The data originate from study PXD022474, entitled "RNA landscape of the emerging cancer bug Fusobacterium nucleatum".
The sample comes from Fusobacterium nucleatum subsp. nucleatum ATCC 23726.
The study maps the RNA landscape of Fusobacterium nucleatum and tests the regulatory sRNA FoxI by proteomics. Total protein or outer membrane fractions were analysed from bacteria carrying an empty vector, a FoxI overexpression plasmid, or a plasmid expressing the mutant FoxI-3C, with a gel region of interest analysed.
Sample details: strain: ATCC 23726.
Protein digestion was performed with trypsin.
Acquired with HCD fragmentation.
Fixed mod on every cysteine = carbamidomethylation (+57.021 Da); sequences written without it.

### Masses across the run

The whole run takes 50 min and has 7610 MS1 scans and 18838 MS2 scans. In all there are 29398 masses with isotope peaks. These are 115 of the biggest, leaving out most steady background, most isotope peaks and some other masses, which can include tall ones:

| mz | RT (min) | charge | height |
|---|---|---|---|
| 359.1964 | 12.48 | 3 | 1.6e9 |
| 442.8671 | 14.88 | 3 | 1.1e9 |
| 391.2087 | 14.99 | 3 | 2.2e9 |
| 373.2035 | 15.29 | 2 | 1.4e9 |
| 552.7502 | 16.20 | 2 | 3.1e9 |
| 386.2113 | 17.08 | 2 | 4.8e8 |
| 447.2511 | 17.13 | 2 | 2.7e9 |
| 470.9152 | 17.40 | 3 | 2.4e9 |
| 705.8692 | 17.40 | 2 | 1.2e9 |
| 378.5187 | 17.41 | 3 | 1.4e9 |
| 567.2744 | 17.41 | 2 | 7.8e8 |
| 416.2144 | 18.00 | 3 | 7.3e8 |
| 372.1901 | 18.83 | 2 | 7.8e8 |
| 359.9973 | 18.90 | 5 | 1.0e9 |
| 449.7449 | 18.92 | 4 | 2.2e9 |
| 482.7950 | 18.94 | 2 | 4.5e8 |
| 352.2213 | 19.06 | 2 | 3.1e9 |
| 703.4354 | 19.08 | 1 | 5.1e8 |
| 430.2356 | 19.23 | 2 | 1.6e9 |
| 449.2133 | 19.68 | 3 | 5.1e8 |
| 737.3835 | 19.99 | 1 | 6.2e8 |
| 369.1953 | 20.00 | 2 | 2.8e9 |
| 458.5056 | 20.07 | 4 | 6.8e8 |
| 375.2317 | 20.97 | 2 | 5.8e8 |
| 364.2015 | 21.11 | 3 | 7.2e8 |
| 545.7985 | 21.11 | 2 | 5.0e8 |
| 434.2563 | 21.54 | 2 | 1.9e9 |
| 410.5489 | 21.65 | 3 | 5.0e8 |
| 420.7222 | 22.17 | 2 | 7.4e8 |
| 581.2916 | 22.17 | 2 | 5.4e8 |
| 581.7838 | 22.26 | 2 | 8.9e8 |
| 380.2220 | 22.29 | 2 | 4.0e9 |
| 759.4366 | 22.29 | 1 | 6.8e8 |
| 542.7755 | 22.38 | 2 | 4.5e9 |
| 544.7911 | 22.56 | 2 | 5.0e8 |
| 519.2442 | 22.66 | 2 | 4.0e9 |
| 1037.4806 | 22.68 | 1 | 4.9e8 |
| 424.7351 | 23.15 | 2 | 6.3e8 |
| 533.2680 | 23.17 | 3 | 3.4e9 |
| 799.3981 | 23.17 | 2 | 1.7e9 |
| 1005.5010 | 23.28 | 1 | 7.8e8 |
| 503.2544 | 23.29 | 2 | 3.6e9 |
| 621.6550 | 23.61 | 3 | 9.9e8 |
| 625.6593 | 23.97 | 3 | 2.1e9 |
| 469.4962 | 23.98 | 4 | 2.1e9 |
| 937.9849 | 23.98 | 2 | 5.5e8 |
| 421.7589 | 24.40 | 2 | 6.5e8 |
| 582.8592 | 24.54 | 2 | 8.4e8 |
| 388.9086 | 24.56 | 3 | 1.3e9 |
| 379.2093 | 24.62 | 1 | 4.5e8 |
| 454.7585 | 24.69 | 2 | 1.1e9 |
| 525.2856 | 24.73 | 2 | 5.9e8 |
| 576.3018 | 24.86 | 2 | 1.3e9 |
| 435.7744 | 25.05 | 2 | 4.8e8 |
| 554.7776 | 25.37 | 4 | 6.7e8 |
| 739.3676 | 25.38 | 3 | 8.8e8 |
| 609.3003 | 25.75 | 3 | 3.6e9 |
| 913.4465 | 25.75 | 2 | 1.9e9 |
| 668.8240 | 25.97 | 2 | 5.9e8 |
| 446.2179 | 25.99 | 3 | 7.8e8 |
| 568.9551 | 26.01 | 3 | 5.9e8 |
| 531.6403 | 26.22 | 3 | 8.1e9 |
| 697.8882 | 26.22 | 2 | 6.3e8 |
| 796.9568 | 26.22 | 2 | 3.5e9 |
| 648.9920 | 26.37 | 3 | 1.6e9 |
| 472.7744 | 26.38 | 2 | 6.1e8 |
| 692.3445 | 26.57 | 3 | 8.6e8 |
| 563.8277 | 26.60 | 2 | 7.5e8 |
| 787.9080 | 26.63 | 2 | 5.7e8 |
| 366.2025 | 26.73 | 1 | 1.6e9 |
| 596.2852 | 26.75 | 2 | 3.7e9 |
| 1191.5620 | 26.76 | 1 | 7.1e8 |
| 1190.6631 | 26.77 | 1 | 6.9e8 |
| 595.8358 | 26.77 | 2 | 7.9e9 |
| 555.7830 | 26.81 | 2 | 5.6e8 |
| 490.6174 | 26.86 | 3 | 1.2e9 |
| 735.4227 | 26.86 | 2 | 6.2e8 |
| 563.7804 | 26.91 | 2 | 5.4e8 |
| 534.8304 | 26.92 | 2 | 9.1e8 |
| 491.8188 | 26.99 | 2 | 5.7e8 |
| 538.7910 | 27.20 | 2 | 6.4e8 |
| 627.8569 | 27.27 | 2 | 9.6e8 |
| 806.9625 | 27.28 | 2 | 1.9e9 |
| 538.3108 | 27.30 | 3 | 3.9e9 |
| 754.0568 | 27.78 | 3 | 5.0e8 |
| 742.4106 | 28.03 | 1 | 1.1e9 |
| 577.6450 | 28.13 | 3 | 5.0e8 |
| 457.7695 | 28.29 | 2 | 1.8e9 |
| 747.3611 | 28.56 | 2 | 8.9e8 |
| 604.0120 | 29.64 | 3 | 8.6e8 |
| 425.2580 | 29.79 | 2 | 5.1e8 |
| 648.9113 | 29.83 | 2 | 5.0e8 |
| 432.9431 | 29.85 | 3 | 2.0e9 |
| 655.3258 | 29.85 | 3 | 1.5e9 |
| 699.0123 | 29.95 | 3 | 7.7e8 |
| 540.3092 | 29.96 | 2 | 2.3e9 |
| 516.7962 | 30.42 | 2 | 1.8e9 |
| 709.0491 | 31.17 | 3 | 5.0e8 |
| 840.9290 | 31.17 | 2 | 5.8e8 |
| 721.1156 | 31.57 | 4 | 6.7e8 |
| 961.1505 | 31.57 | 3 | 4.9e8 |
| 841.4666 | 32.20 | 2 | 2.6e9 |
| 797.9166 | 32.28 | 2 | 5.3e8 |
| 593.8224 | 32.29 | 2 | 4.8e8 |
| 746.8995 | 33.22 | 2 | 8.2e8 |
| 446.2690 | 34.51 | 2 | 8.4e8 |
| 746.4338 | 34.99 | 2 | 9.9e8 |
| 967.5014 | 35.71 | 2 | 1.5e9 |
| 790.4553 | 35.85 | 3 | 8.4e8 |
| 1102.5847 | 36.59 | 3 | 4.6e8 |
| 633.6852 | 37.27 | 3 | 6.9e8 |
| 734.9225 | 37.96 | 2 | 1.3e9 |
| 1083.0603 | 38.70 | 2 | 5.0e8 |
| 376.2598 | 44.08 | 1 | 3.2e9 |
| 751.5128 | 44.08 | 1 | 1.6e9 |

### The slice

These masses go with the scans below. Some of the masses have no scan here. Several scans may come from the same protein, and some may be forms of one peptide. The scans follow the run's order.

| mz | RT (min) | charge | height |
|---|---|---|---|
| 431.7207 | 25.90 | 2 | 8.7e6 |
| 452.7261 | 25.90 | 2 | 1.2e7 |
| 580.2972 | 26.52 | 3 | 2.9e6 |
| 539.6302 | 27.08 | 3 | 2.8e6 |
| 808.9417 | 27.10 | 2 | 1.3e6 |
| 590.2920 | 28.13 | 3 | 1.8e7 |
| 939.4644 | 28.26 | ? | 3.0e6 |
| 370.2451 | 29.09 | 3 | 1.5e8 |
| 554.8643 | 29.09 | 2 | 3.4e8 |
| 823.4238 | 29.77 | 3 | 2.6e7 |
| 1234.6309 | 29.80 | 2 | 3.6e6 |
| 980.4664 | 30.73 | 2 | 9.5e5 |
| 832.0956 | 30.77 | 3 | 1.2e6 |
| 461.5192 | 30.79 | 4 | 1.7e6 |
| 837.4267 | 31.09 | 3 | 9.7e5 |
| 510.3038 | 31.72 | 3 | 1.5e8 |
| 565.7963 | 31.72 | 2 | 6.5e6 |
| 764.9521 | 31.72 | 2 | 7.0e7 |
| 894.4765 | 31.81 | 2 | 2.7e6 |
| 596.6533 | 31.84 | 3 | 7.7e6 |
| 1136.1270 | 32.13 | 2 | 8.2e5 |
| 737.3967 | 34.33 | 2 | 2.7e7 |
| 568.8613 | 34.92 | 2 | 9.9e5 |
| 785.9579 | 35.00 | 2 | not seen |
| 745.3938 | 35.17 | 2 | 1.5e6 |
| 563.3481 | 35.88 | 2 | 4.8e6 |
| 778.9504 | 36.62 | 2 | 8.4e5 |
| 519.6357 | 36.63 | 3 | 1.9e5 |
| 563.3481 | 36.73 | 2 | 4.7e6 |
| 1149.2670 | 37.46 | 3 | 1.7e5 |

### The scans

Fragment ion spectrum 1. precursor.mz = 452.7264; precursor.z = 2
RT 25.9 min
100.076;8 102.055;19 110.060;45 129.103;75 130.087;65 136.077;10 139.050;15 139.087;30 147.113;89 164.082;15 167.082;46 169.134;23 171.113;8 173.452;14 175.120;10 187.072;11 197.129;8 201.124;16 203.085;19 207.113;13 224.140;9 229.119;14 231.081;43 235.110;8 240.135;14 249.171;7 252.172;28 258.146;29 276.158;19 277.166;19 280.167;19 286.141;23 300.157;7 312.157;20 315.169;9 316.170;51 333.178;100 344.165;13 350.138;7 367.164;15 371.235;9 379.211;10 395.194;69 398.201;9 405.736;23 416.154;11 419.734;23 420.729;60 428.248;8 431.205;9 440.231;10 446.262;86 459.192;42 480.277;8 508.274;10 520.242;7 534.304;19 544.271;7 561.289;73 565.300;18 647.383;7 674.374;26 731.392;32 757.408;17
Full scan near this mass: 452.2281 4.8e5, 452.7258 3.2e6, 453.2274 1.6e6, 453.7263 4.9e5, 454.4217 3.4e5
Fragment ions:
147.113  y1 +K
276.158  y2 +E
333.178  y3 +G
446.262  y4 +I
561.289  y5 +D
674.374  y6 +L
731.392  y7 +G
231.081  b2 +[+42.0106]-MG
344.165  b3 +L
459.192  b4 +D
129.103  y1-H2O
130.087  y1-NH3
258.146  y2-H2O
315.169  y3-H2O
428.248  y4-H2O
203.085  a2
316.170  a3
171.113  GL internal
187.072  GE internal
201.124  LD-CO internal
229.119  LD internal
286.141  GLD internal
300.157  IGE internal
102.055  imm. E
Call: [+42.0106]-MGLDIGEK (90%)

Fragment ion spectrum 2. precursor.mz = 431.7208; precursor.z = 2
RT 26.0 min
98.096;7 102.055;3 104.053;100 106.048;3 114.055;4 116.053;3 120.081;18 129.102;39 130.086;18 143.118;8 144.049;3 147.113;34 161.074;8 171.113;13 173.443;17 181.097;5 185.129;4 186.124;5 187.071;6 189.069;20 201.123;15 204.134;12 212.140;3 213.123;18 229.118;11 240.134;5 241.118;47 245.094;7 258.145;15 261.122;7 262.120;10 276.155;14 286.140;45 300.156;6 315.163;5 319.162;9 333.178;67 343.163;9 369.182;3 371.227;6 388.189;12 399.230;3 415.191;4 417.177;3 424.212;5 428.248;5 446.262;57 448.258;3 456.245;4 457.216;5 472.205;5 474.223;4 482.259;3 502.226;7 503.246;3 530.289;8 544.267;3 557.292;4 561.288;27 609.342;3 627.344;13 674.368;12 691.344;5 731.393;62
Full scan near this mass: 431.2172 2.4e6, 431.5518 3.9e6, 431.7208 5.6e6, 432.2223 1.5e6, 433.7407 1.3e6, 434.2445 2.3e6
Compared with scan 1, the neutral mass is about 42.01 Da lighter. The peaks in common include that scan's y1, y2, y3, y4, y5, y6 and y7. Moved by the same mass: that scan's b2 to 189.069, b4 to 417.177.
Fragment ions:
147.113  y1 +K
276.155  y2 +E
333.178  y3 +G
446.262  y4 +I
561.288  y5 +D
674.368  y6 +L
731.393  y7 +G
189.069  b2 +MG
417.177  b4 +LD
129.102  y1-H2O
130.086  y1-NH3
258.145  y2-H2O
315.163  y3-H2O
428.248  y4-H2O
544.267  y5-NH3
161.074  a2
143.118  GL-CO internal
171.113  GL internal
187.071  GE internal
201.123  LD-CO internal
229.118  LD internal
286.140  GLD internal
300.156  IGE internal
102.055  imm. E
104.053  imm. M
Call: MGLDIGEK (99%)

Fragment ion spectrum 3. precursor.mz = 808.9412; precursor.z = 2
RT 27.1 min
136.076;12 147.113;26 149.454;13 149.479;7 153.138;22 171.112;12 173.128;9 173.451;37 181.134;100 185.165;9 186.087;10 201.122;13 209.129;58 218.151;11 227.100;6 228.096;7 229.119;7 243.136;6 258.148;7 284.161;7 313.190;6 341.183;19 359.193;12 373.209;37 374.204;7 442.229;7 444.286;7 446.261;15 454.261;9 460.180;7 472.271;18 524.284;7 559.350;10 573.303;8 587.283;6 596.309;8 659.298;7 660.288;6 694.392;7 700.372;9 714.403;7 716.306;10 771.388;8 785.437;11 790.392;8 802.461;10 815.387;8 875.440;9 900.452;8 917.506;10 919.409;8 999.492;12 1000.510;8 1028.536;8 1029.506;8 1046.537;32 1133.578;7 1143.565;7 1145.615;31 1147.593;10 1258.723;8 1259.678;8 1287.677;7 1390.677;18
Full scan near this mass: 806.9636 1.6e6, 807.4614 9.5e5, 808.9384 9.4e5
Fragment ions:
147.113  y1 +K
218.151  y2 +A
446.261  y4 +DL
559.350  y5 +L
802.461  y7 +DK
917.506  y8 +D
1046.537  y9 +E
1145.615  y10 +V
573.303  y10++
171.112  b2 +IG
359.193  b4 +TS
472.271  b5 +L
700.372  b13++
201.122  y2-NH3
785.437  y7-NH3
900.452  y8-NH3
1028.536  y9-H2O
1029.506  y9-NH3
341.183  b4-H2O
454.261  b5-H2O
Call: IGTSLVEDDKLDLAK (99%)

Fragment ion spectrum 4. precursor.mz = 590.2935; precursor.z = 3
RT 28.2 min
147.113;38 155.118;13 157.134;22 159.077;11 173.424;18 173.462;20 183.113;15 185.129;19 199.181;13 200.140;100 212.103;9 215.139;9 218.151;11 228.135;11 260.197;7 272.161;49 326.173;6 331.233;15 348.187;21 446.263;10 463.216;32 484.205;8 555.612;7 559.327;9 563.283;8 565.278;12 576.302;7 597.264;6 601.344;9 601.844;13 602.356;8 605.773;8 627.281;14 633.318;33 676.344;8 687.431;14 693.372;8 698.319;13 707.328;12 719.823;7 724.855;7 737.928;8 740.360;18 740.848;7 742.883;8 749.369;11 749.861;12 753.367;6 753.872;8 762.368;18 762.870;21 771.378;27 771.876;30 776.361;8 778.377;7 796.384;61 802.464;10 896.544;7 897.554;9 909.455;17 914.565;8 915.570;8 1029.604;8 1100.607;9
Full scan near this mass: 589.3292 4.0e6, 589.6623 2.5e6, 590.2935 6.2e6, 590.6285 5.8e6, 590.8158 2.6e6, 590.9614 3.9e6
Compared with scan 3, the neutral mass is about 151.99 Da heavier. The peaks in common include that scan's y1, y2, y4 and y7. Moved by the same mass, divided by the ion's charge: that scan's b13++ to 776.361 (b14++ here).
Fragment ions:
147.113  y1 +K
218.151  y2 +A
331.233  y3 +L
446.263  y4 +D
687.431  y6 +KL
802.464  y7 +D
771.378  y14++
228.135  b2 +NI
605.773  b11++
719.823  b13++ +LD
776.361  b14++ +L
762.368  y14-H2O++
762.870  y14-NH3++
597.264  b11-NH3++
200.140  a2
272.161  IGT internal
771.876  y14++ M+1
Call: NIGTSLVEDDKLDLAK plus a calcium ion in place of two protons (+37.947 Da), site not determined (90%)

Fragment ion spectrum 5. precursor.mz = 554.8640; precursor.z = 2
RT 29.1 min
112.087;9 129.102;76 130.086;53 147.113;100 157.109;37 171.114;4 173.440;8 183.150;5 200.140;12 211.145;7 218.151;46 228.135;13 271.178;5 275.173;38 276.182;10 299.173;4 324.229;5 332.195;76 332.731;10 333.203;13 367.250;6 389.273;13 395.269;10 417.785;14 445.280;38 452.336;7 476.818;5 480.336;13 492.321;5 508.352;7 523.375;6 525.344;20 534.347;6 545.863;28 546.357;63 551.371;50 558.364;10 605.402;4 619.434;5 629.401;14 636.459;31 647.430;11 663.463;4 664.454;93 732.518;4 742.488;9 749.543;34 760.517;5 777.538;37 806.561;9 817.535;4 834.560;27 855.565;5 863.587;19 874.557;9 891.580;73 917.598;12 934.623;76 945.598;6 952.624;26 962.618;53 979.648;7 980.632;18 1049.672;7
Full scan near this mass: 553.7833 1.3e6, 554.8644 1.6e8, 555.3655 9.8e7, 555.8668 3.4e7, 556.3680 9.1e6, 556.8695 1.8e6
Fragment ions:
147.113  y1 +K
218.151  y2 +A
275.173  y3 +G
332.195  y4 +G
445.280  y5 +L
558.364  y6 +I
629.401  y7 +A
742.488  y8 +I
855.565  y9 +L
952.624  y10 +P
476.818  y10++
367.250  b3 +RPL
480.336  b4 +I
551.371  b5 +A
664.454  b6 +I
332.731  b6++
777.538  b7 +L
389.273  b7++
834.560  b8 +G
417.785  b8++
891.580  b9 +G
962.618  b10 +A
129.102  y1-H2O
130.086  y1-NH3
200.140  y2-H2O
534.347  b5-NH3
647.430  b6-NH3
760.517  b7-NH3
817.535  b8-NH3
874.557  b9-NH3
945.598  b10-NH3
452.336  a4
523.375  a5
636.459  a6
749.543  a7
806.561  a8
863.587  a9
934.623  a10
545.863  precursor-H2O++
546.357  precursor-NH3++
171.114  LG internal
183.150  PL-CO internal
211.145  PL internal
228.135  LGG internal
299.173  LGGA internal
324.229  PLI internal
395.269  PLIA internal
508.352  PLIAI internal
112.087  imm. R-NH3
Call: RPLIAILGGAK (99%)

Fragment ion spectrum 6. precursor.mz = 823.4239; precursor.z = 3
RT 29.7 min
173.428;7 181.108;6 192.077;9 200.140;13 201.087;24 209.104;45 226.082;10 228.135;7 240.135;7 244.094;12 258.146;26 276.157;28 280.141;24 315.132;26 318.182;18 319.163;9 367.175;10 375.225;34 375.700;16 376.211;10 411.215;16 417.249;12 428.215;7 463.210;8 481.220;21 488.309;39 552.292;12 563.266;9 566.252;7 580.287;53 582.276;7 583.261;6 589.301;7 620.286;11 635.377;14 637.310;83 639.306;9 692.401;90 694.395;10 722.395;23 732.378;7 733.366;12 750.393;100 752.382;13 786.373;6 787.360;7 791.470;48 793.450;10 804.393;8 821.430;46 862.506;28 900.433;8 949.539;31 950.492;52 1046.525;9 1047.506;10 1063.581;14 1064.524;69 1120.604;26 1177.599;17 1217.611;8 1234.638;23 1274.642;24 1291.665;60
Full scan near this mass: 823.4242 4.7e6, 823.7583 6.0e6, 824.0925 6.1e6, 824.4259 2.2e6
Fragment ions:
276.157  y2 +EK
375.225  y3 +V
488.309  y4 +L
635.377  y5 +F
692.401  y6 +G
791.470  y7 +V
862.506  y8 +A
949.539  y9 +S
1063.581  y10 +N
1120.604  y11 +G
1291.665  y13 +GN
209.104  b2 +AH
280.141  b3 +A
367.175  b4 +S
481.220  b5 +N
580.287  b6 +V
637.310  b7 +G
750.393  b8 +I
375.700  b8++
821.430  b9 +A
411.215  b9++
1064.524  b11 +EN
1177.599  b12 +I
589.301  b12++
258.146  y2-H2O
552.292  y11-NH3++
1274.642  y13-NH3
463.210  b5-H2O
620.286  b7-NH3
732.378  b8-H2O
733.366  b8-NH3
181.108  a2
722.395  a8
1234.638  precursor++
200.140  NI-CO internal
201.087  AE internal
226.082  EN-H2O internal
228.135  NI internal
244.094  EN internal
315.132  AEN internal
318.182  GFL internal
417.249  VGFL internal
428.215  IAEN internal
Call: AHASNVGIAENIGNGNSAVGFLVEK (99%)

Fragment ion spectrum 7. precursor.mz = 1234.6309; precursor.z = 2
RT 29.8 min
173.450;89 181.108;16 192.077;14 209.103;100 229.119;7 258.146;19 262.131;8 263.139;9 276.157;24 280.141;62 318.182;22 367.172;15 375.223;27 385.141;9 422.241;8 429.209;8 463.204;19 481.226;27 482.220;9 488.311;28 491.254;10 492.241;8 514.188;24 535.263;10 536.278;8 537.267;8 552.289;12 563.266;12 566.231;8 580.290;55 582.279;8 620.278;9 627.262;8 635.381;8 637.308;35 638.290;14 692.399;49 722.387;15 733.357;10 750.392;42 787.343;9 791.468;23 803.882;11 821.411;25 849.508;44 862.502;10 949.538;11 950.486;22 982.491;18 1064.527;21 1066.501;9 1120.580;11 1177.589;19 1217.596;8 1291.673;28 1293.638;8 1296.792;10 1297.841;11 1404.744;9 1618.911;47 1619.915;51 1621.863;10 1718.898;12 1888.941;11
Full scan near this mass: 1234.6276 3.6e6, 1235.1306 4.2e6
Same neutral mass as scan 6, at another charge and at about the same time. Shared peaks include scan 6's y4, y5, y6, y7, y8, y9, y11 and y13.
Fragment ions:
276.157  y2 +EK
375.223  y3 +V
488.311  y4 +L
635.381  y5 +F
692.399  y6 +G
791.468  y7 +V
862.502  y8 +A
949.538  y9 +S
1120.580  y11 +GN
1291.673  y13 +GN
1404.744  y14 +I
1718.898  y17 +AEN
1888.941  y19 +GI
209.103  b2 +AH
280.141  b3 +A
367.172  b4 +S
580.290  b6 +NV
637.308  b7 +G
750.392  b8 +I
821.411  b9 +A
950.486  b10 +E
1064.527  b11 +N
1177.589  b12 +I
803.882  b17++
258.146  y2-H2O
262.131  b3-H2O
463.204  b5-H2O
563.266  b6-NH3
620.278  b7-NH3
733.357  b8-NH3
1217.596  b13-NH3
181.108  a2
552.289  a6
229.119  VE internal
318.182  GFL internal
Call: AHASNVGIAENIGNGNSAVGFLVEK (99%)

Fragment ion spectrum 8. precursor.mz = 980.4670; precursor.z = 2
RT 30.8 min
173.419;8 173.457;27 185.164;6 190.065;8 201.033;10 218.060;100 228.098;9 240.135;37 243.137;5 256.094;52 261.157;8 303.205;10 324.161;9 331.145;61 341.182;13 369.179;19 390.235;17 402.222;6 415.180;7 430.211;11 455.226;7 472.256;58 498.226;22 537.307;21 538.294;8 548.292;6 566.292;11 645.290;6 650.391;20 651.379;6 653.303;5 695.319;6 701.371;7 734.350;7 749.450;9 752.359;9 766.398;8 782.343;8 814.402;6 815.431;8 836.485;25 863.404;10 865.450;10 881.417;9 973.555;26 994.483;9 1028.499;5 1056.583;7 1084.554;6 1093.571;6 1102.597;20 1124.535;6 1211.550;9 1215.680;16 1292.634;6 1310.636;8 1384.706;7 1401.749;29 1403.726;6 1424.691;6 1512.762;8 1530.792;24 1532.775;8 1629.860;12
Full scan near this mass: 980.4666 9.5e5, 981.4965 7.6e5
Fragment ions:
261.157  y2 +NK
472.256  y4 +PN
814.402  y7 +DNI
1028.499  y9 +DV
256.094  b2 +[+26.0157]-ND
369.179  b3 +I
498.226  b4 +E
645.290  b5 +F
455.226  y4-NH3
228.098  a2
341.182  a3
Call: [+26.0157]-NDIEFSTVDVDNIPNNK (90%)

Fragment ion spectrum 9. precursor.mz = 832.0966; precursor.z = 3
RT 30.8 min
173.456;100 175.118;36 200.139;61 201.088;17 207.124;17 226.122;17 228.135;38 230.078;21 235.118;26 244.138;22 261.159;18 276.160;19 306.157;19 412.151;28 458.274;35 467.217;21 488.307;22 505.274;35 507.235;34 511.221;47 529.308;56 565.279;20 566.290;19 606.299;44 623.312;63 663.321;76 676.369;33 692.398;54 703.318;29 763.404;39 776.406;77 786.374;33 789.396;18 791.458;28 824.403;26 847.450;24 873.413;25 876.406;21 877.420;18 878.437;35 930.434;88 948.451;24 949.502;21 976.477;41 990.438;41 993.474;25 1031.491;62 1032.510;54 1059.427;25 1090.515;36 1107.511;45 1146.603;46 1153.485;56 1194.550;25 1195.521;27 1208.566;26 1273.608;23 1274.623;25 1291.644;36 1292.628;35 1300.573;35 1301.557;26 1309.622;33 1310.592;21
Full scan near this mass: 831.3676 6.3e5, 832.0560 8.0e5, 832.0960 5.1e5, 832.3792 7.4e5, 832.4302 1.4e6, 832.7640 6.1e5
Relative to scan 6, the neutral mass is about 26.02 Da heavier. The peaks in common include that scan's y2, y4, y6, y7 and y13. Shifted by that mass: scan 6's b2 to 235.118, b3 to 306.157, b5 to 507.235, b6 to 606.299, b7 to 663.321.
Fragment ions:
276.160  y2 +EK
488.307  y4 +LV
692.398  y6 +GF
791.458  y7 +V
1291.644  y13
235.118  b2 +[+26.0157]-AH
306.157  b3 +A
507.235  b5 +SN
606.299  b6 +V
663.321  b7 +G
776.406  b8 +I
847.450  b9 +A
976.477  b10 +E
1090.515  b11 +N
1274.623  y13-NH3
207.124  a2
228.135  AVG internal
Call: [+26.0157]-AHASNVGIAENIGNGNSAVGFLVEK (85%)

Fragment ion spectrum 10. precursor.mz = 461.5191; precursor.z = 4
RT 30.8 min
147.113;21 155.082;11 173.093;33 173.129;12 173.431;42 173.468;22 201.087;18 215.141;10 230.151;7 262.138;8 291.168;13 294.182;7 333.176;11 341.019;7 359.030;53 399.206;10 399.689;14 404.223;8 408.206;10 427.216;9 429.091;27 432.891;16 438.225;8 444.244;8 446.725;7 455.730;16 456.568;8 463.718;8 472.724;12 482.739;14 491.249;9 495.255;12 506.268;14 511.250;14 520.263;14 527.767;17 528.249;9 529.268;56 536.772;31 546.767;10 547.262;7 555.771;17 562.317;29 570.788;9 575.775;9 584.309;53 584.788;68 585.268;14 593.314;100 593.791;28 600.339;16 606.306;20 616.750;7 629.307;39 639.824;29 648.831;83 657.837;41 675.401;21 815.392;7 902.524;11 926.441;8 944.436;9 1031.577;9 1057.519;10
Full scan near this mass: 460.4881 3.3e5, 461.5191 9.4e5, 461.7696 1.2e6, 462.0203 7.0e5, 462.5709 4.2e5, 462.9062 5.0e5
Fragment ions:
147.113  y1 +K
262.138  y2 +D
333.176  y3 +A
562.317  y5 +TK
675.401  y6 +L
902.524  y8 +NL
1031.577  y9 +E
600.339  b6
444.244  y4-NH3
Call: VSDKIGVIENLLTKADK (90%)

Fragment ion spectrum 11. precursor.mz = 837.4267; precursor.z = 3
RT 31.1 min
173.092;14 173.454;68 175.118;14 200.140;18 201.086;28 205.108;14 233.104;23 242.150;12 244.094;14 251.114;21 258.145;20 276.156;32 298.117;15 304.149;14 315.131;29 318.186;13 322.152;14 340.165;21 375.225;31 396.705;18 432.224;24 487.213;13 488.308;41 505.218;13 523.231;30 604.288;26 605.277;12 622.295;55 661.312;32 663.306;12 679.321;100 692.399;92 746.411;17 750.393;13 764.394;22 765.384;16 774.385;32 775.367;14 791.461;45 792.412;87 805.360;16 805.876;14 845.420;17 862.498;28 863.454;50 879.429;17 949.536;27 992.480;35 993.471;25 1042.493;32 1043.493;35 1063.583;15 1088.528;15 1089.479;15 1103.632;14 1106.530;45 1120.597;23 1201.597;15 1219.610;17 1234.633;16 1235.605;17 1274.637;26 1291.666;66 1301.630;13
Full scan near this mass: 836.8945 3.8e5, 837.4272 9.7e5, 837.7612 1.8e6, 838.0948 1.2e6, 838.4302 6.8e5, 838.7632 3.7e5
Compared with scan 6, the neutral mass is about 42.01 Da heavier. Shared peaks include scan 6's y4, y6, y7, y8, y9, y10, y11 and y13. Moved by the same mass: scan 6's b2 to 251.114, b3 to 322.152, b5 to 523.231, b6 to 622.295, b7 to 679.321.
Fragment ions:
276.156  y2 +EK
375.225  y3 +V
488.308  y4 +L
318.186  y5++ +F
692.399  y6 +G
791.461  y7 +V
862.498  y8 +A
949.536  y9 +S
1063.583  y10 +N
1120.597  y11 +G
1234.633  y12 +N
1291.666  y13 +G
251.114  b2 +[+42.0106]-AH
322.152  b3 +A
523.231  b5 +SN
622.295  b6 +V
679.321  b7 +G
340.165  b7++
792.412  b8 +I
396.705  b8++
863.454  b9 +A
432.224  b9++
992.480  b10 +E
1106.530  b11 +N
1219.610  b12 +I
258.145  y2-H2O
1274.637  y13-NH3
233.104  b2-H2O
505.218  b5-H2O
604.288  b6-H2O
605.277  b6-NH3
661.312  b7-H2O
774.385  b8-H2O
775.367  b8-NH3
845.420  b9-H2O
1088.528  b11-H2O
1089.479  b11-NH3
1201.597  b12-H2O
173.092  AE-CO internal
201.086  AE internal
242.150  GIA internal
244.094  EN internal
315.131  AEN internal
Call: [+42.0106]-AHASNVGIAENIGNGNSAVGFLVEK (90%)

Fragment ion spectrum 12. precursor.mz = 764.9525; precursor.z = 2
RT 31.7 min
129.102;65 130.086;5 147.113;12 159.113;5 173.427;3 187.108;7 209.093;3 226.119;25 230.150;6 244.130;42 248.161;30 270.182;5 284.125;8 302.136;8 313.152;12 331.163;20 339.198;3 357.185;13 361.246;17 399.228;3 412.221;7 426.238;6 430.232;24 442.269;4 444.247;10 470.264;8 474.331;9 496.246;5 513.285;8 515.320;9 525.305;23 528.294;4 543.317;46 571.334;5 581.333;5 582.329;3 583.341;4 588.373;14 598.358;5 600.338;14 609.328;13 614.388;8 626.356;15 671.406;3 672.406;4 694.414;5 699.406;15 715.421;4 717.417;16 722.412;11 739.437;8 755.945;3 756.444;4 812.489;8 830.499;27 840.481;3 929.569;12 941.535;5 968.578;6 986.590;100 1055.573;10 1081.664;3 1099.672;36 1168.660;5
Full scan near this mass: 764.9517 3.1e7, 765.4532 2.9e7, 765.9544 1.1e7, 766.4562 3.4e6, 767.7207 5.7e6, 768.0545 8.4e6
Relative to scan 10, this peptide measures about 314.16 Da lighter. Recurring here: scan 10's b6 and y1. Shifted by that mass: that scan's y5 to 248.161 (y2 here), y6 to 361.246 (y3 here), y8 to 588.373 (y5 here), y9 to 717.417 (y6 here).
Fragment ions:
147.113  y1 +K
248.161  y2 +T
361.246  y3 +L
474.331  y4 +L
588.373  y5 +N
717.417  y6 +E
830.499  y7 +I
929.569  y8 +V
986.590  y9 +G
1099.672  y10 +I
614.388  y11++ +K
715.421  y13++ +SD
187.108  b2 +VS
302.136  b3 +D
430.232  b4 +K
543.317  b5 +I
600.338  b6 +G
699.406  b7 +V
812.489  b8 +I
941.535  b9 +E
1055.573  b10 +N
528.294  b10++
1168.660  b11 +L
129.102  y1-H2O
130.086  y1-NH3
230.150  y2-H2O
968.578  y9-H2O
1081.664  y10-H2O
284.125  b3-H2O
412.221  b4-H2O
525.305  b5-H2O
582.329  b6-H2O
159.113  a2
515.320  a5
671.406  a7
755.945  precursor-H2O++
756.444  precursor-NH3++
244.130  DK internal
270.182  IGV internal
313.152  SDK-H2O internal
331.163  SDK internal
399.228  GVIE internal
442.269  NLLT internal
444.247  SDKI internal
470.264  IENL internal
Call: VSDKIGVIENLLTK (99%)

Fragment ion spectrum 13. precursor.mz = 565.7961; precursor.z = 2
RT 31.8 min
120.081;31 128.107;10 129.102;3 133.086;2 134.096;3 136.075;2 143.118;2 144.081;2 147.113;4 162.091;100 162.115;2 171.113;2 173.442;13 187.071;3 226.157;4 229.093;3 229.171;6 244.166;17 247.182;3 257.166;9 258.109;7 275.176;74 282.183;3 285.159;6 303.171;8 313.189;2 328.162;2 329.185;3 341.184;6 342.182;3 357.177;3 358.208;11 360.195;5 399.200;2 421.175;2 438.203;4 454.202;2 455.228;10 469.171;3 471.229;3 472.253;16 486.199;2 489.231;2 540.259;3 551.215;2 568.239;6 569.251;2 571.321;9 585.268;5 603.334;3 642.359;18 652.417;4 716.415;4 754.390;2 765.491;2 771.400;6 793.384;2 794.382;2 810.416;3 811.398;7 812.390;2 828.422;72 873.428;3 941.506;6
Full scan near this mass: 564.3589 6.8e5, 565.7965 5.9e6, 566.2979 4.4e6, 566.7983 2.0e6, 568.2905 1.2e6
Fragment ions:
147.113  y1 +K
244.166  y2 +P
358.208  y3 +N
472.253  y4 +N
571.321  y5 +V
642.359  y6 +A
771.400  y7 +E
828.422  y8 +G
941.506  y9 +I
303.171  b2 +[+42.0106]-FI
360.195  b3 +G
489.231  b4 +E
129.102  y1-H2O
226.157  y2-H2O
341.184  y3-NH3
455.228  y4-NH3
810.416  y8-H2O
811.398  y8-NH3
285.159  b2-H2O
342.182  b3-H2O
471.229  b4-H2O
162.091  a1
275.176  a2
143.118  IG-CO internal
171.113  IG internal
187.071  GE internal
229.093  NN internal
258.109  GEA internal
328.162  VNN internal
357.177  GEAV internal
399.200  AVNN internal
120.081  imm. F
Call: [+42.0106]-FIGEAVNNPK (75%)

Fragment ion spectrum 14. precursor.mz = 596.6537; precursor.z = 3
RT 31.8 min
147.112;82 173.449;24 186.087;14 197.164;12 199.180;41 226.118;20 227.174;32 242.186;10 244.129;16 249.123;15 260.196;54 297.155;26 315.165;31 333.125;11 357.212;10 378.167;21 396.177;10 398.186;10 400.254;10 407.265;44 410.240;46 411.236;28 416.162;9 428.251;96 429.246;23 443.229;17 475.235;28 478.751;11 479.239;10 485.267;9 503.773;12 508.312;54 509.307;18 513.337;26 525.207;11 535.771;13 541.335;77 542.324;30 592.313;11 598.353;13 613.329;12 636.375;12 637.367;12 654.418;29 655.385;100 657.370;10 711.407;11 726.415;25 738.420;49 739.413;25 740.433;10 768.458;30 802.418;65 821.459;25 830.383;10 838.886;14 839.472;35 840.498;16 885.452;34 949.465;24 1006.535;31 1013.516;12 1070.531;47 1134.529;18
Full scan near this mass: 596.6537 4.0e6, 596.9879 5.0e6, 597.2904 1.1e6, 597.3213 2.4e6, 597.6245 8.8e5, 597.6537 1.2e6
Fragment ions:
147.112  y1 +K
260.196  y2 +L
407.265  y3 +F
508.312  y4 +T
655.385  y5 +F
802.418  y6 +M[+15.9949]
949.465  y7 +M[+15.9949]
475.235  y7++
1134.529  y10 +GGA
315.165  b3 +ADK
428.251  b4 +I
541.335  b5 +L
654.418  b6 +I
768.458  b8 +GG
242.186  y2-H2O
637.367  y5-H2O
738.420  y6-CH4SO
885.452  y7-CH4SO
443.229  y7-CH4SO++
1013.516  y9-CH4SO
1070.531  y10-CH4SO
297.155  b3-H2O
410.240  b4-H2O
400.254  a4
513.337  a5
186.087  GGA internal
199.180  IL-CO internal
227.174  IL internal
244.129  DK internal
249.123  FT internal
333.125  GGAM[+15.9949] internal
357.212  DKI internal
Call: ADKILIGGAM[+15.9949]M[+15.9949]FTFLK (99%)

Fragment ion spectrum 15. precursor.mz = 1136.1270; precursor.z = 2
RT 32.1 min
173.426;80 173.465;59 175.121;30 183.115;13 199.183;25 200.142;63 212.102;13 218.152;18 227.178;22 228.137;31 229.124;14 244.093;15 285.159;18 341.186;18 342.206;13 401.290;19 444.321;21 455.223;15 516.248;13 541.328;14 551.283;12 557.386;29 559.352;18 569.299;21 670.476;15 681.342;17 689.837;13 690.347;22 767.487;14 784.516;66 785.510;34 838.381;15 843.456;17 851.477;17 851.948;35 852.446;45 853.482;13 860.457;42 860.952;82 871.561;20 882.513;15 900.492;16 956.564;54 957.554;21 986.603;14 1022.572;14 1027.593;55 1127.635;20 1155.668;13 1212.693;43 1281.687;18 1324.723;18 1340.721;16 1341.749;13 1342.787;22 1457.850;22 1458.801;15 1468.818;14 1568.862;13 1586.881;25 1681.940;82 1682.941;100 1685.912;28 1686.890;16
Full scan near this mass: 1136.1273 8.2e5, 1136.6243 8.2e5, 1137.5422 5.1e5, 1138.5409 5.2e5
Against scan 4, the neutral mass is about 502.38 Da heavier. The peaks in common include that scan's b2 and y2. Shifted by that mass, divided by the ion's charge: scan 4's y14++ to 1022.572 (y19++ here).
Fragment ions:
218.152  y2 +AK
444.321  y4 +LL
559.352  y5 +D
871.561  y8 +LAK
986.603  y9 +D
1342.787  y12 +DKL
1457.850  y13 +D
1586.881  y14 +E
1685.912  y15 +V
843.456  y15++
1022.572  y19++
228.137  b2 +NI
285.159  b3 +G
541.328  y5-H2O
1568.862  y14-H2O
455.223  b5-H2O
569.299  b6-NH3
200.142  a2
1127.635  precursor-NH3++
342.206  LVE internal
Call: NIGTSLVEDDKLDLAKDLLAK (99%)

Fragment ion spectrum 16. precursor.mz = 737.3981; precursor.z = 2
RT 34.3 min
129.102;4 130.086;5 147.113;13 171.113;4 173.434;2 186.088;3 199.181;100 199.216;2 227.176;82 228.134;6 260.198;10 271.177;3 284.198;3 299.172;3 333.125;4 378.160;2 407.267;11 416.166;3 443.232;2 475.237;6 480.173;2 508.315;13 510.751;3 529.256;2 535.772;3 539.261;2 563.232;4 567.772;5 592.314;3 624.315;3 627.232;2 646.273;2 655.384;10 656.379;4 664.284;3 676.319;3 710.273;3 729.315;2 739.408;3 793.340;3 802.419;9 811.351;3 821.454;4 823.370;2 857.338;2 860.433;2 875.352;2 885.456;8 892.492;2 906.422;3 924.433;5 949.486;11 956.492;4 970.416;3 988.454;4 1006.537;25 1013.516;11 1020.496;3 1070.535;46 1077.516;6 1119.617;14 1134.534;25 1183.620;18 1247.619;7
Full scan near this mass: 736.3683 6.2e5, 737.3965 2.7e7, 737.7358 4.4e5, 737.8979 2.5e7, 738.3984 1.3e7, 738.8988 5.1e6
Against scan 14, the neutral mass is about 314.16 Da lighter. Recurring here: scan 14's y1, y2, y3, y4, y5, y6 and y10. Shifted by that mass: scan 14's b5 to 227.176 (b2 here).
Fragment ions:
147.113  y1 +K
260.198  y2 +L
407.267  y3 +F
508.315  y4 +T
655.384  y5 +F
802.419  y6 +M[+15.9949]
1020.496  y8 +AM[+15.9949]
510.751  y8++
1077.516  y9 +G
539.261  y9++
1134.534  y10 +G
567.772  y10++
1247.619  y11 +I
624.315  y11++
227.176  b2 +IL
129.102  y1-H2O
130.086  y1-NH3
885.456  y7-CH4SO
956.492  y8-CH4SO
1013.516  y9-CH4SO
1070.535  y10-CH4SO
535.772  y10-CH4SO++
1183.620  y11-CH4SO
592.314  y11-CH4SO++
199.181  a2
171.113  IG internal
186.088  GGA internal
228.134  IGG internal
284.198  LIG internal
299.172  IGGA internal
333.125  GGAM[+15.9949] internal
Call: ILIGGAM[+15.9949]M[+15.9949]FTFLK (99%)

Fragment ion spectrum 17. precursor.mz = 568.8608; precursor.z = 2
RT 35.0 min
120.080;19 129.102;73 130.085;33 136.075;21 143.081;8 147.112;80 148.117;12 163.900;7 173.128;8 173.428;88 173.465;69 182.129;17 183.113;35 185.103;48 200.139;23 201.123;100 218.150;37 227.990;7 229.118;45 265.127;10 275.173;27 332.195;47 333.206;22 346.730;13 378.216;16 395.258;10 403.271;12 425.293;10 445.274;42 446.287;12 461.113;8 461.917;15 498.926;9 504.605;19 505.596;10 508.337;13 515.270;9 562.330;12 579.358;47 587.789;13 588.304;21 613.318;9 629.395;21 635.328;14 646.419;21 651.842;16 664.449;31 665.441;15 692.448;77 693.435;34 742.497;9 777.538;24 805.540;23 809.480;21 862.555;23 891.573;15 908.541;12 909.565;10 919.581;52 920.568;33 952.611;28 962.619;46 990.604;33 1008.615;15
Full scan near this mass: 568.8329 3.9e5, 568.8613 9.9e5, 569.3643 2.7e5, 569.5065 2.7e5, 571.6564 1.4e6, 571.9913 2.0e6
Compared with scan 5, the neutral mass is about 27.99 Da heavier. Recurring here: that scan's y1, y2, y3, y4, y5, y7, y8 and y10. Shifted by that mass, divided by the ion's charge: that scan's b5 to 579.358, b6 to 692.448, b6++ to 346.730, b7 to 805.540, b7++ to 403.271.
Fragment ions:
147.112  y1 +K
218.150  y2 +A
275.173  y3 +G
332.195  y4 +G
445.274  y5 +L
629.395  y7 +AI
742.497  y8 +I
952.611  y10 +PL
185.103  b1 +[+27.9949]-R
579.358  b5
692.448  b6 +I
346.730  b6++
805.540  b7 +L
403.271  b7++
862.555  b8 +G
919.581  b9 +G
990.604  b10 +A
129.102  y1-H2O
130.085  y1-NH3
200.139  y2-H2O
201.123  y2-NH3
265.127  b2-NH3
378.216  b3-NH3
562.330  b5-NH3
664.449  a6
777.538  a7
962.619  a10
148.117  y1 M+1
Call: [+27.9949]-RPLIAILGGAK (90%)

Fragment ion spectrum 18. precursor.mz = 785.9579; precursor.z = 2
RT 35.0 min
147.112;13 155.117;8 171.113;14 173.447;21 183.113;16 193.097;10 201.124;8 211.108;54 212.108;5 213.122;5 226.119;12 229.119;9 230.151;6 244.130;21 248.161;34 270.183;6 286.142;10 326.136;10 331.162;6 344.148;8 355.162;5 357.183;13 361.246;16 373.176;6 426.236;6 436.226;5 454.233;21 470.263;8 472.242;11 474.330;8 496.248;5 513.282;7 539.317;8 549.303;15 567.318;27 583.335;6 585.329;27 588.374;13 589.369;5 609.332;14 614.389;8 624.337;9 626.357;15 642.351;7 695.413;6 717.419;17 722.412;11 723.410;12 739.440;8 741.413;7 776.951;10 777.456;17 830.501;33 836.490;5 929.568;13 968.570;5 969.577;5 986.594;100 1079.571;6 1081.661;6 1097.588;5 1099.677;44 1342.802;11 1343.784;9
Relative to scan 12, the neutral mass is about 42.01 Da heavier. Recurring here: scan 12's y4, y5, y6, y7, y8, y9, y10 and y11++. Shifted by that mass: that scan's b2 to 229.119, b3 to 344.148, b4 to 472.242, b5 to 585.329, b6 to 642.351.
Fragment ions:
147.112  y1 +K
248.161  y2 +T
361.246  y3 +L
474.330  y4 +L
588.374  y5 +N
717.419  y6 +E
830.501  y7 +I
929.568  y8 +V
986.594  y9 +G
1099.677  y10 +I
614.389  y11++ +K
1342.802  y12 +D
229.119  b2 +[+42.0106]-VS
344.148  b3 +D
472.242  b4 +K
585.329  b5 +I
642.351  b6 +G
741.413  b7 +V
1097.588  b10 +IEN
549.303  b10++
230.151  y2-H2O
968.570  y9-H2O
969.577  y9-NH3
1081.661  y10-H2O
211.108  b2-H2O
326.136  b3-H2O
454.233  b4-H2O
567.318  b5-H2O
624.337  b6-H2O
723.410  b7-H2O
836.490  b8-H2O
1079.571  b10-H2O
201.124  a2
776.951  precursor-H2O++
777.456  precursor-NH3++
171.113  IG internal
244.130  DK internal
270.183  IGV internal
331.162  SDK internal
470.263  IENL internal
Call: [+42.0106]-VSDKIGVIENLLTK (90%)

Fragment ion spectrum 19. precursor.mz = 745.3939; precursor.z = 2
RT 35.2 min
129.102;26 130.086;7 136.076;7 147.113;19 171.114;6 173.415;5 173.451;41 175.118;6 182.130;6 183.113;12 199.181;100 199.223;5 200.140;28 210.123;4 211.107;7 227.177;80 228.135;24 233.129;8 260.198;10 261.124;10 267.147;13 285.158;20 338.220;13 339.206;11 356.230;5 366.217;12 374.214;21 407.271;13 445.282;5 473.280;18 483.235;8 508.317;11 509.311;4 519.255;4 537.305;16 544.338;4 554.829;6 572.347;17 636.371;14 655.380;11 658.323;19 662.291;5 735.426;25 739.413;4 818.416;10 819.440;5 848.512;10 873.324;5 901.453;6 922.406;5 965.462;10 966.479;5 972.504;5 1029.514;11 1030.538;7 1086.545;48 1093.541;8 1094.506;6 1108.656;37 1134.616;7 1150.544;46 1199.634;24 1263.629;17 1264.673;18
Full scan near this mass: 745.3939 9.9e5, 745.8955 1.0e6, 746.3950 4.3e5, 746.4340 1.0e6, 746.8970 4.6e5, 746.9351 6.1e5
Against scan 16, this peptide measures about 15.99 Da heavier. The peaks in common include scan 16's b2, y1, y2, y3, y4 and y5. Shifted by that mass: that scan's y6 to 818.416, y10 to 1150.544, y11 to 1263.629.
Fragment ions:
147.113  y1 +K
260.198  y2 +L
407.271  y3 +F
508.317  y4 +T
655.380  y5 +F
818.416  y6 +M[+31.9898]
965.462  y7 +M[+15.9949]
483.235  y7++
1150.544  y10 +GGA
1263.629  y11 +I
227.177  b2 +IL
129.102  y1-H2O
130.086  y1-NH3
901.453  y7-CH4SO
1029.514  y9-CH4SO
1086.545  y10-CH4SO
199.181  a2
228.135  IGG internal
Call: ILIGGAM[+15.9949]M[+31.9898]FTFLK (90%)

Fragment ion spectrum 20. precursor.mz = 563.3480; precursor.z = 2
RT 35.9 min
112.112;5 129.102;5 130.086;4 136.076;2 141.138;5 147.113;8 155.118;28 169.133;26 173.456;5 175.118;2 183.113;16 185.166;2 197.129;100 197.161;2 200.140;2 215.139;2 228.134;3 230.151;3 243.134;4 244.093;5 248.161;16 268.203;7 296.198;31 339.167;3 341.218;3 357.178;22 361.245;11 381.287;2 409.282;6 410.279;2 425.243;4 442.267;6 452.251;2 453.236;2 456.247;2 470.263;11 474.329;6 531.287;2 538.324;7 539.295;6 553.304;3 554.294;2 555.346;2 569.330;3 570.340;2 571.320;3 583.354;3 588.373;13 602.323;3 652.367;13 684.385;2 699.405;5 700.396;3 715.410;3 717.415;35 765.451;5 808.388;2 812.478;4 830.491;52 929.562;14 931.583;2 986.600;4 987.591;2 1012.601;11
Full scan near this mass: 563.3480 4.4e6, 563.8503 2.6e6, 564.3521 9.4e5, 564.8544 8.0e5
Against scan 12, this peptide measures about 403.21 Da lighter. Recurring here: that scan's y1, y2, y3, y4, y5, y6, y7 and y8. Shifted by that mass: that scan's b6 to 197.129 (b2 here), b7 to 296.198 (b3 here), b8 to 409.282 (b4 here), b9 to 538.324 (b5 here), b10 to 652.367 (b6 here).
Fragment ions:
147.113  y1 +K
248.161  y2 +T
361.245  y3 +L
474.329  y4 +L
588.373  y5 +N
717.415  y6 +E
830.491  y7 +I
929.562  y8 +V
197.129  b2 +[+26.0157]-IG
296.198  b3 +V
409.282  b4 +I
538.324  b5 +E
652.367  b6 +N
765.451  b7 +L
129.102  y1-H2O
130.086  y1-NH3
230.151  y2-H2O
699.405  y6-H2O
700.396  y6-NH3
112.112  a1
169.133  a2
268.203  a3
381.287  a4
200.140  NL-CO internal
215.139  LT internal
228.134  NL internal
243.134  IE internal
244.093  EN internal
339.167  IEN-H2O internal
341.218  NLL internal
357.178  IEN internal
442.267  NLLT internal
456.247  VIEN internal
470.263  IENL internal
Call: [+26.0157]-IGVIENLLTK (85%)

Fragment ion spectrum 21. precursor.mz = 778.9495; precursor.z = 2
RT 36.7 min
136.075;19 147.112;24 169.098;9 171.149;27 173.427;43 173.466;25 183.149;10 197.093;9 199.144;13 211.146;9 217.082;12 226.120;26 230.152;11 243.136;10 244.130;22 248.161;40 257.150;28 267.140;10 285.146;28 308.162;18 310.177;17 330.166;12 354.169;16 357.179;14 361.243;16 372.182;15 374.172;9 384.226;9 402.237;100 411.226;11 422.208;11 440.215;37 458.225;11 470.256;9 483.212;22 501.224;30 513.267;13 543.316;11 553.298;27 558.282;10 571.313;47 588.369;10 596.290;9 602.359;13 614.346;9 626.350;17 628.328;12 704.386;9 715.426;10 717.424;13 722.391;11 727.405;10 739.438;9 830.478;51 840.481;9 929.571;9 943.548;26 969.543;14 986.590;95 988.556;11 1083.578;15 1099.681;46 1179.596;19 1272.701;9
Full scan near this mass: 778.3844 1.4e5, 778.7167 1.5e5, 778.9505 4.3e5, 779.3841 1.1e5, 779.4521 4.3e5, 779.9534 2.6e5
Relative to scan 12, the neutral mass is about 27.99 Da heavier. Shared peaks include scan 12's y2, y3, y5, y6, y8, y9, y10 and y13++. Moved by the same mass: that scan's b4 to 458.225, b5 to 571.313, b6 to 628.328, b7 to 727.405, b8 to 840.481.
Fragment ions:
147.112  y1 +K
248.161  y2 +T
361.243  y3 +L
588.369  y5 +NL
717.424  y6 +E
929.571  y8 +VI
986.590  y9 +G
1099.681  y10 +I
715.426  y13++ +SDK
458.225  b4
571.313  b5 +I
628.328  b6 +G
727.405  b7 +V
840.481  b8 +I
969.543  b9 +E
1083.578  b10 +N
230.152  y2-H2O
197.093  b2-H2O
440.215  b4-H2O
553.298  b5-H2O
543.316  a5
357.179  IEN internal
Call: [+27.9949]-VSDKIGVIENLLTK (90%)

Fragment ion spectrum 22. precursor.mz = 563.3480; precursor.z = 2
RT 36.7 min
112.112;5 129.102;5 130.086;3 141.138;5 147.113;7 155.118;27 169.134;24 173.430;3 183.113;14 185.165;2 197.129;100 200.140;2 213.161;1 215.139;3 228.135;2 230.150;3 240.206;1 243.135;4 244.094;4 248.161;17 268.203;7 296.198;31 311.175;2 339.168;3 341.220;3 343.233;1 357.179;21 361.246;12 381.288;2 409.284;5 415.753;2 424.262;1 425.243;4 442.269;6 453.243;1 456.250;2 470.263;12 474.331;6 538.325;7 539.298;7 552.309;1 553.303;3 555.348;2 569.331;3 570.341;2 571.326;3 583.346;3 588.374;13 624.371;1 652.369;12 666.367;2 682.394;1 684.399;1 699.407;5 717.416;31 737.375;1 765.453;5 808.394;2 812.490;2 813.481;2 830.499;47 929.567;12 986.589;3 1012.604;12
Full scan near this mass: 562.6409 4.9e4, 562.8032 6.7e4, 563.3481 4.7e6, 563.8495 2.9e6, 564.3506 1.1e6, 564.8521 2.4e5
The same precursor as scan 20. The peaks in common include that scan's y1, y2, y3, y4, y5, y6, y7 and y8.
Fragment ions:
147.113  y1 +K
248.161  y2 +T
361.246  y3 +L
474.331  y4 +L
588.374  y5 +N
717.416  y6 +E
830.499  y7 +I
415.753  y7++
929.567  y8 +V
986.589  y9 +G
197.129  b2 +[+26.0157]-IG
296.198  b3 +V
409.284  b4 +I
538.325  b5 +E
652.369  b6 +N
765.453  b7 +L
129.102  y1-H2O
130.086  y1-NH3
230.150  y2-H2O
343.233  y3-H2O
699.407  y6-H2O
812.490  y7-H2O
813.481  y7-NH3
112.112  a1
169.134  a2
268.203  a3
381.288  a4
624.371  a6
185.165  VI-CO internal
200.140  NL-CO internal
213.161  VI internal
215.139  LT internal
228.135  NL internal
243.135  IE internal
244.094  EN internal
339.168  IEN-H2O internal
341.220  NLL internal
357.179  IEN internal
442.269  NLLT internal
456.250  VIEN internal
470.263  IENL internal
Call: [+26.0157]-IGVIENLLTK (90%)

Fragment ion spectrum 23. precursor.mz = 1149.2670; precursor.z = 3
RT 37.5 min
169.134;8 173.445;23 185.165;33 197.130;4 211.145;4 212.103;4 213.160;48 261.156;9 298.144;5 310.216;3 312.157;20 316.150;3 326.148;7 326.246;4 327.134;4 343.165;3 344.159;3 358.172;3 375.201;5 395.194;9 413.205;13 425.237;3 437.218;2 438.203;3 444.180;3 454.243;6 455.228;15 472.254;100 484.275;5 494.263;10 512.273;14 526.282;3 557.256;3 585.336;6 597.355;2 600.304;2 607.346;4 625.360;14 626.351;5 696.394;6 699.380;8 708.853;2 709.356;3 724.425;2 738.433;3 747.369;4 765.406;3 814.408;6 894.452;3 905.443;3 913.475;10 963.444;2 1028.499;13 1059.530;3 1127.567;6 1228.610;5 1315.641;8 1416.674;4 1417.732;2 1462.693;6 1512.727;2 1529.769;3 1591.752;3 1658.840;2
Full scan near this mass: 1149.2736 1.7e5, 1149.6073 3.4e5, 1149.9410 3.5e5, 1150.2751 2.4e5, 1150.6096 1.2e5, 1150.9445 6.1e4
Relative to scan 8, this peptide measures about 1485.86 Da heavier. The peaks in common include scan 8's y2, y4, y7 and y9.
Fragment ions:
261.156  y2 +NK
375.201  y3 +N
472.254  y4 +P
585.336  y5 +I
699.380  y6 +N
814.408  y7 +D
913.475  y8 +V
1028.499  y9 +D
1127.567  y10 +V
1228.610  y11 +T
1315.641  y12 +S
1462.693  y13 +F
1591.752  y14 +E
213.160  b2 +IV
326.246  b3 +L
738.433  b7
358.172  y3-NH3
454.243  y4-H2O
455.228  y4-NH3
185.165  a2
169.134  PV-CO internal
197.130  PV internal
211.145  LP internal
212.103  PN internal
312.157  PVD internal
316.150  VDT internal
326.148  PNN internal
343.165  NDI internal
413.205  PVDT internal
425.237  LPVD internal
512.273  PVDTV internal
625.360  PVDTVI internal
Call: IVLPVDTVIASEFKNDIEFSTVDVDNIPNNK (99%)

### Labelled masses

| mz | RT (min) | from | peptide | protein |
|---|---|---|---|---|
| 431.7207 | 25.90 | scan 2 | MGLDIGEK | pgk |
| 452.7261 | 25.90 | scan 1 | [+42.0106]-MGLDIGEK | pgk |
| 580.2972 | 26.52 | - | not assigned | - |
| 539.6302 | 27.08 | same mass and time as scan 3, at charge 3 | IGTSLVEDDKLDLAK | pgk |
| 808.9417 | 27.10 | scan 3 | IGTSLVEDDKLDLAK | pgk |
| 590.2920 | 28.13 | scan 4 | NIGTSLVEDDKLDLAK and a calcium ion in place of two protons (+37.947 Da), position not fixed by the fragments | pgk |
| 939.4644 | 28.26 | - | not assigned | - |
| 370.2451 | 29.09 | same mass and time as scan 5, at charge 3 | RPLIAILGGAK | pgk |
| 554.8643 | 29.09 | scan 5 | RPLIAILGGAK | pgk |
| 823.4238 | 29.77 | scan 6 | AHASNVGIAENIGNGNSAVGFLVEK | pgk |
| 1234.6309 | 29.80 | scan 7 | AHASNVGIAENIGNGNSAVGFLVEK | pgk |
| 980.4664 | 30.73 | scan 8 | [+26.0157]-NDIEFSTVDVDNIPNNK | pgk |
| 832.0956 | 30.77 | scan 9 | [+26.0157]-AHASNVGIAENIGNGNSAVGFLVEK | pgk |
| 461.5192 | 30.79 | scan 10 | VSDKIGVIENLLTKADK | pgk |
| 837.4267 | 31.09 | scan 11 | [+42.0106]-AHASNVGIAENIGNGNSAVGFLVEK | pgk |
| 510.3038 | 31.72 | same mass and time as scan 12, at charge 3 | VSDKIGVIENLLTK | pgk |
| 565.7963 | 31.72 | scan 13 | [+42.0106]-FIGEAVNNPK (uncertain) | pgk, if the peptide is right |
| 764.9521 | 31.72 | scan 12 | VSDKIGVIENLLTK | pgk |
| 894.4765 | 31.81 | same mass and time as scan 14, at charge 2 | ADKILIGGAM[+15.9949]M[+15.9949]FTFLK | pgk |
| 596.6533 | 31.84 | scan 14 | ADKILIGGAM[+15.9949]M[+15.9949]FTFLK | pgk |
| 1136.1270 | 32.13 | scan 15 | NIGTSLVEDDKLDLAKDLLAK | pgk |
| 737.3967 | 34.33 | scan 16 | ILIGGAM[+15.9949]M[+15.9949]FTFLK | pgk |
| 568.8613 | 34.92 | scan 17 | [+27.9949]-RPLIAILGGAK | pgk |
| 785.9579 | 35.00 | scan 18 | [+42.0106]-VSDKIGVIENLLTK | pgk |
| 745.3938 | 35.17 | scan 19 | ILIGGAM[+15.9949]M[+31.9898]FTFLK | pgk |
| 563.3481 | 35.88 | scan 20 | [+26.0157]-IGVIENLLTK | pgk |
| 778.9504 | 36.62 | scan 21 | [+27.9949]-VSDKIGVIENLLTK | pgk |
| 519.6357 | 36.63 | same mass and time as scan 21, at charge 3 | [+27.9949]-VSDKIGVIENLLTK | pgk |
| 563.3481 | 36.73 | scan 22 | [+26.0157]-IGVIENLLTK | pgk |
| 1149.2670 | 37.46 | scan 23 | IVLPVDTVIASEFKNDIEFSTVDVDNIPNNK | pgk |

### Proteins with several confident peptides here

- Scans 1, 2, 3, 4, 5, 6, 7, 8, 9, 10, 11, 12, 14, 15, 16, 17, 18, 19, 20, 21, 22 and 23: 13 peptides of Phosphoglycerate kinase (pgk, Q8RFN7). These scans cover residues 156-180, 194-234, 239-259 and 264-302 of its 398 residues. Scan 13 may belong here too.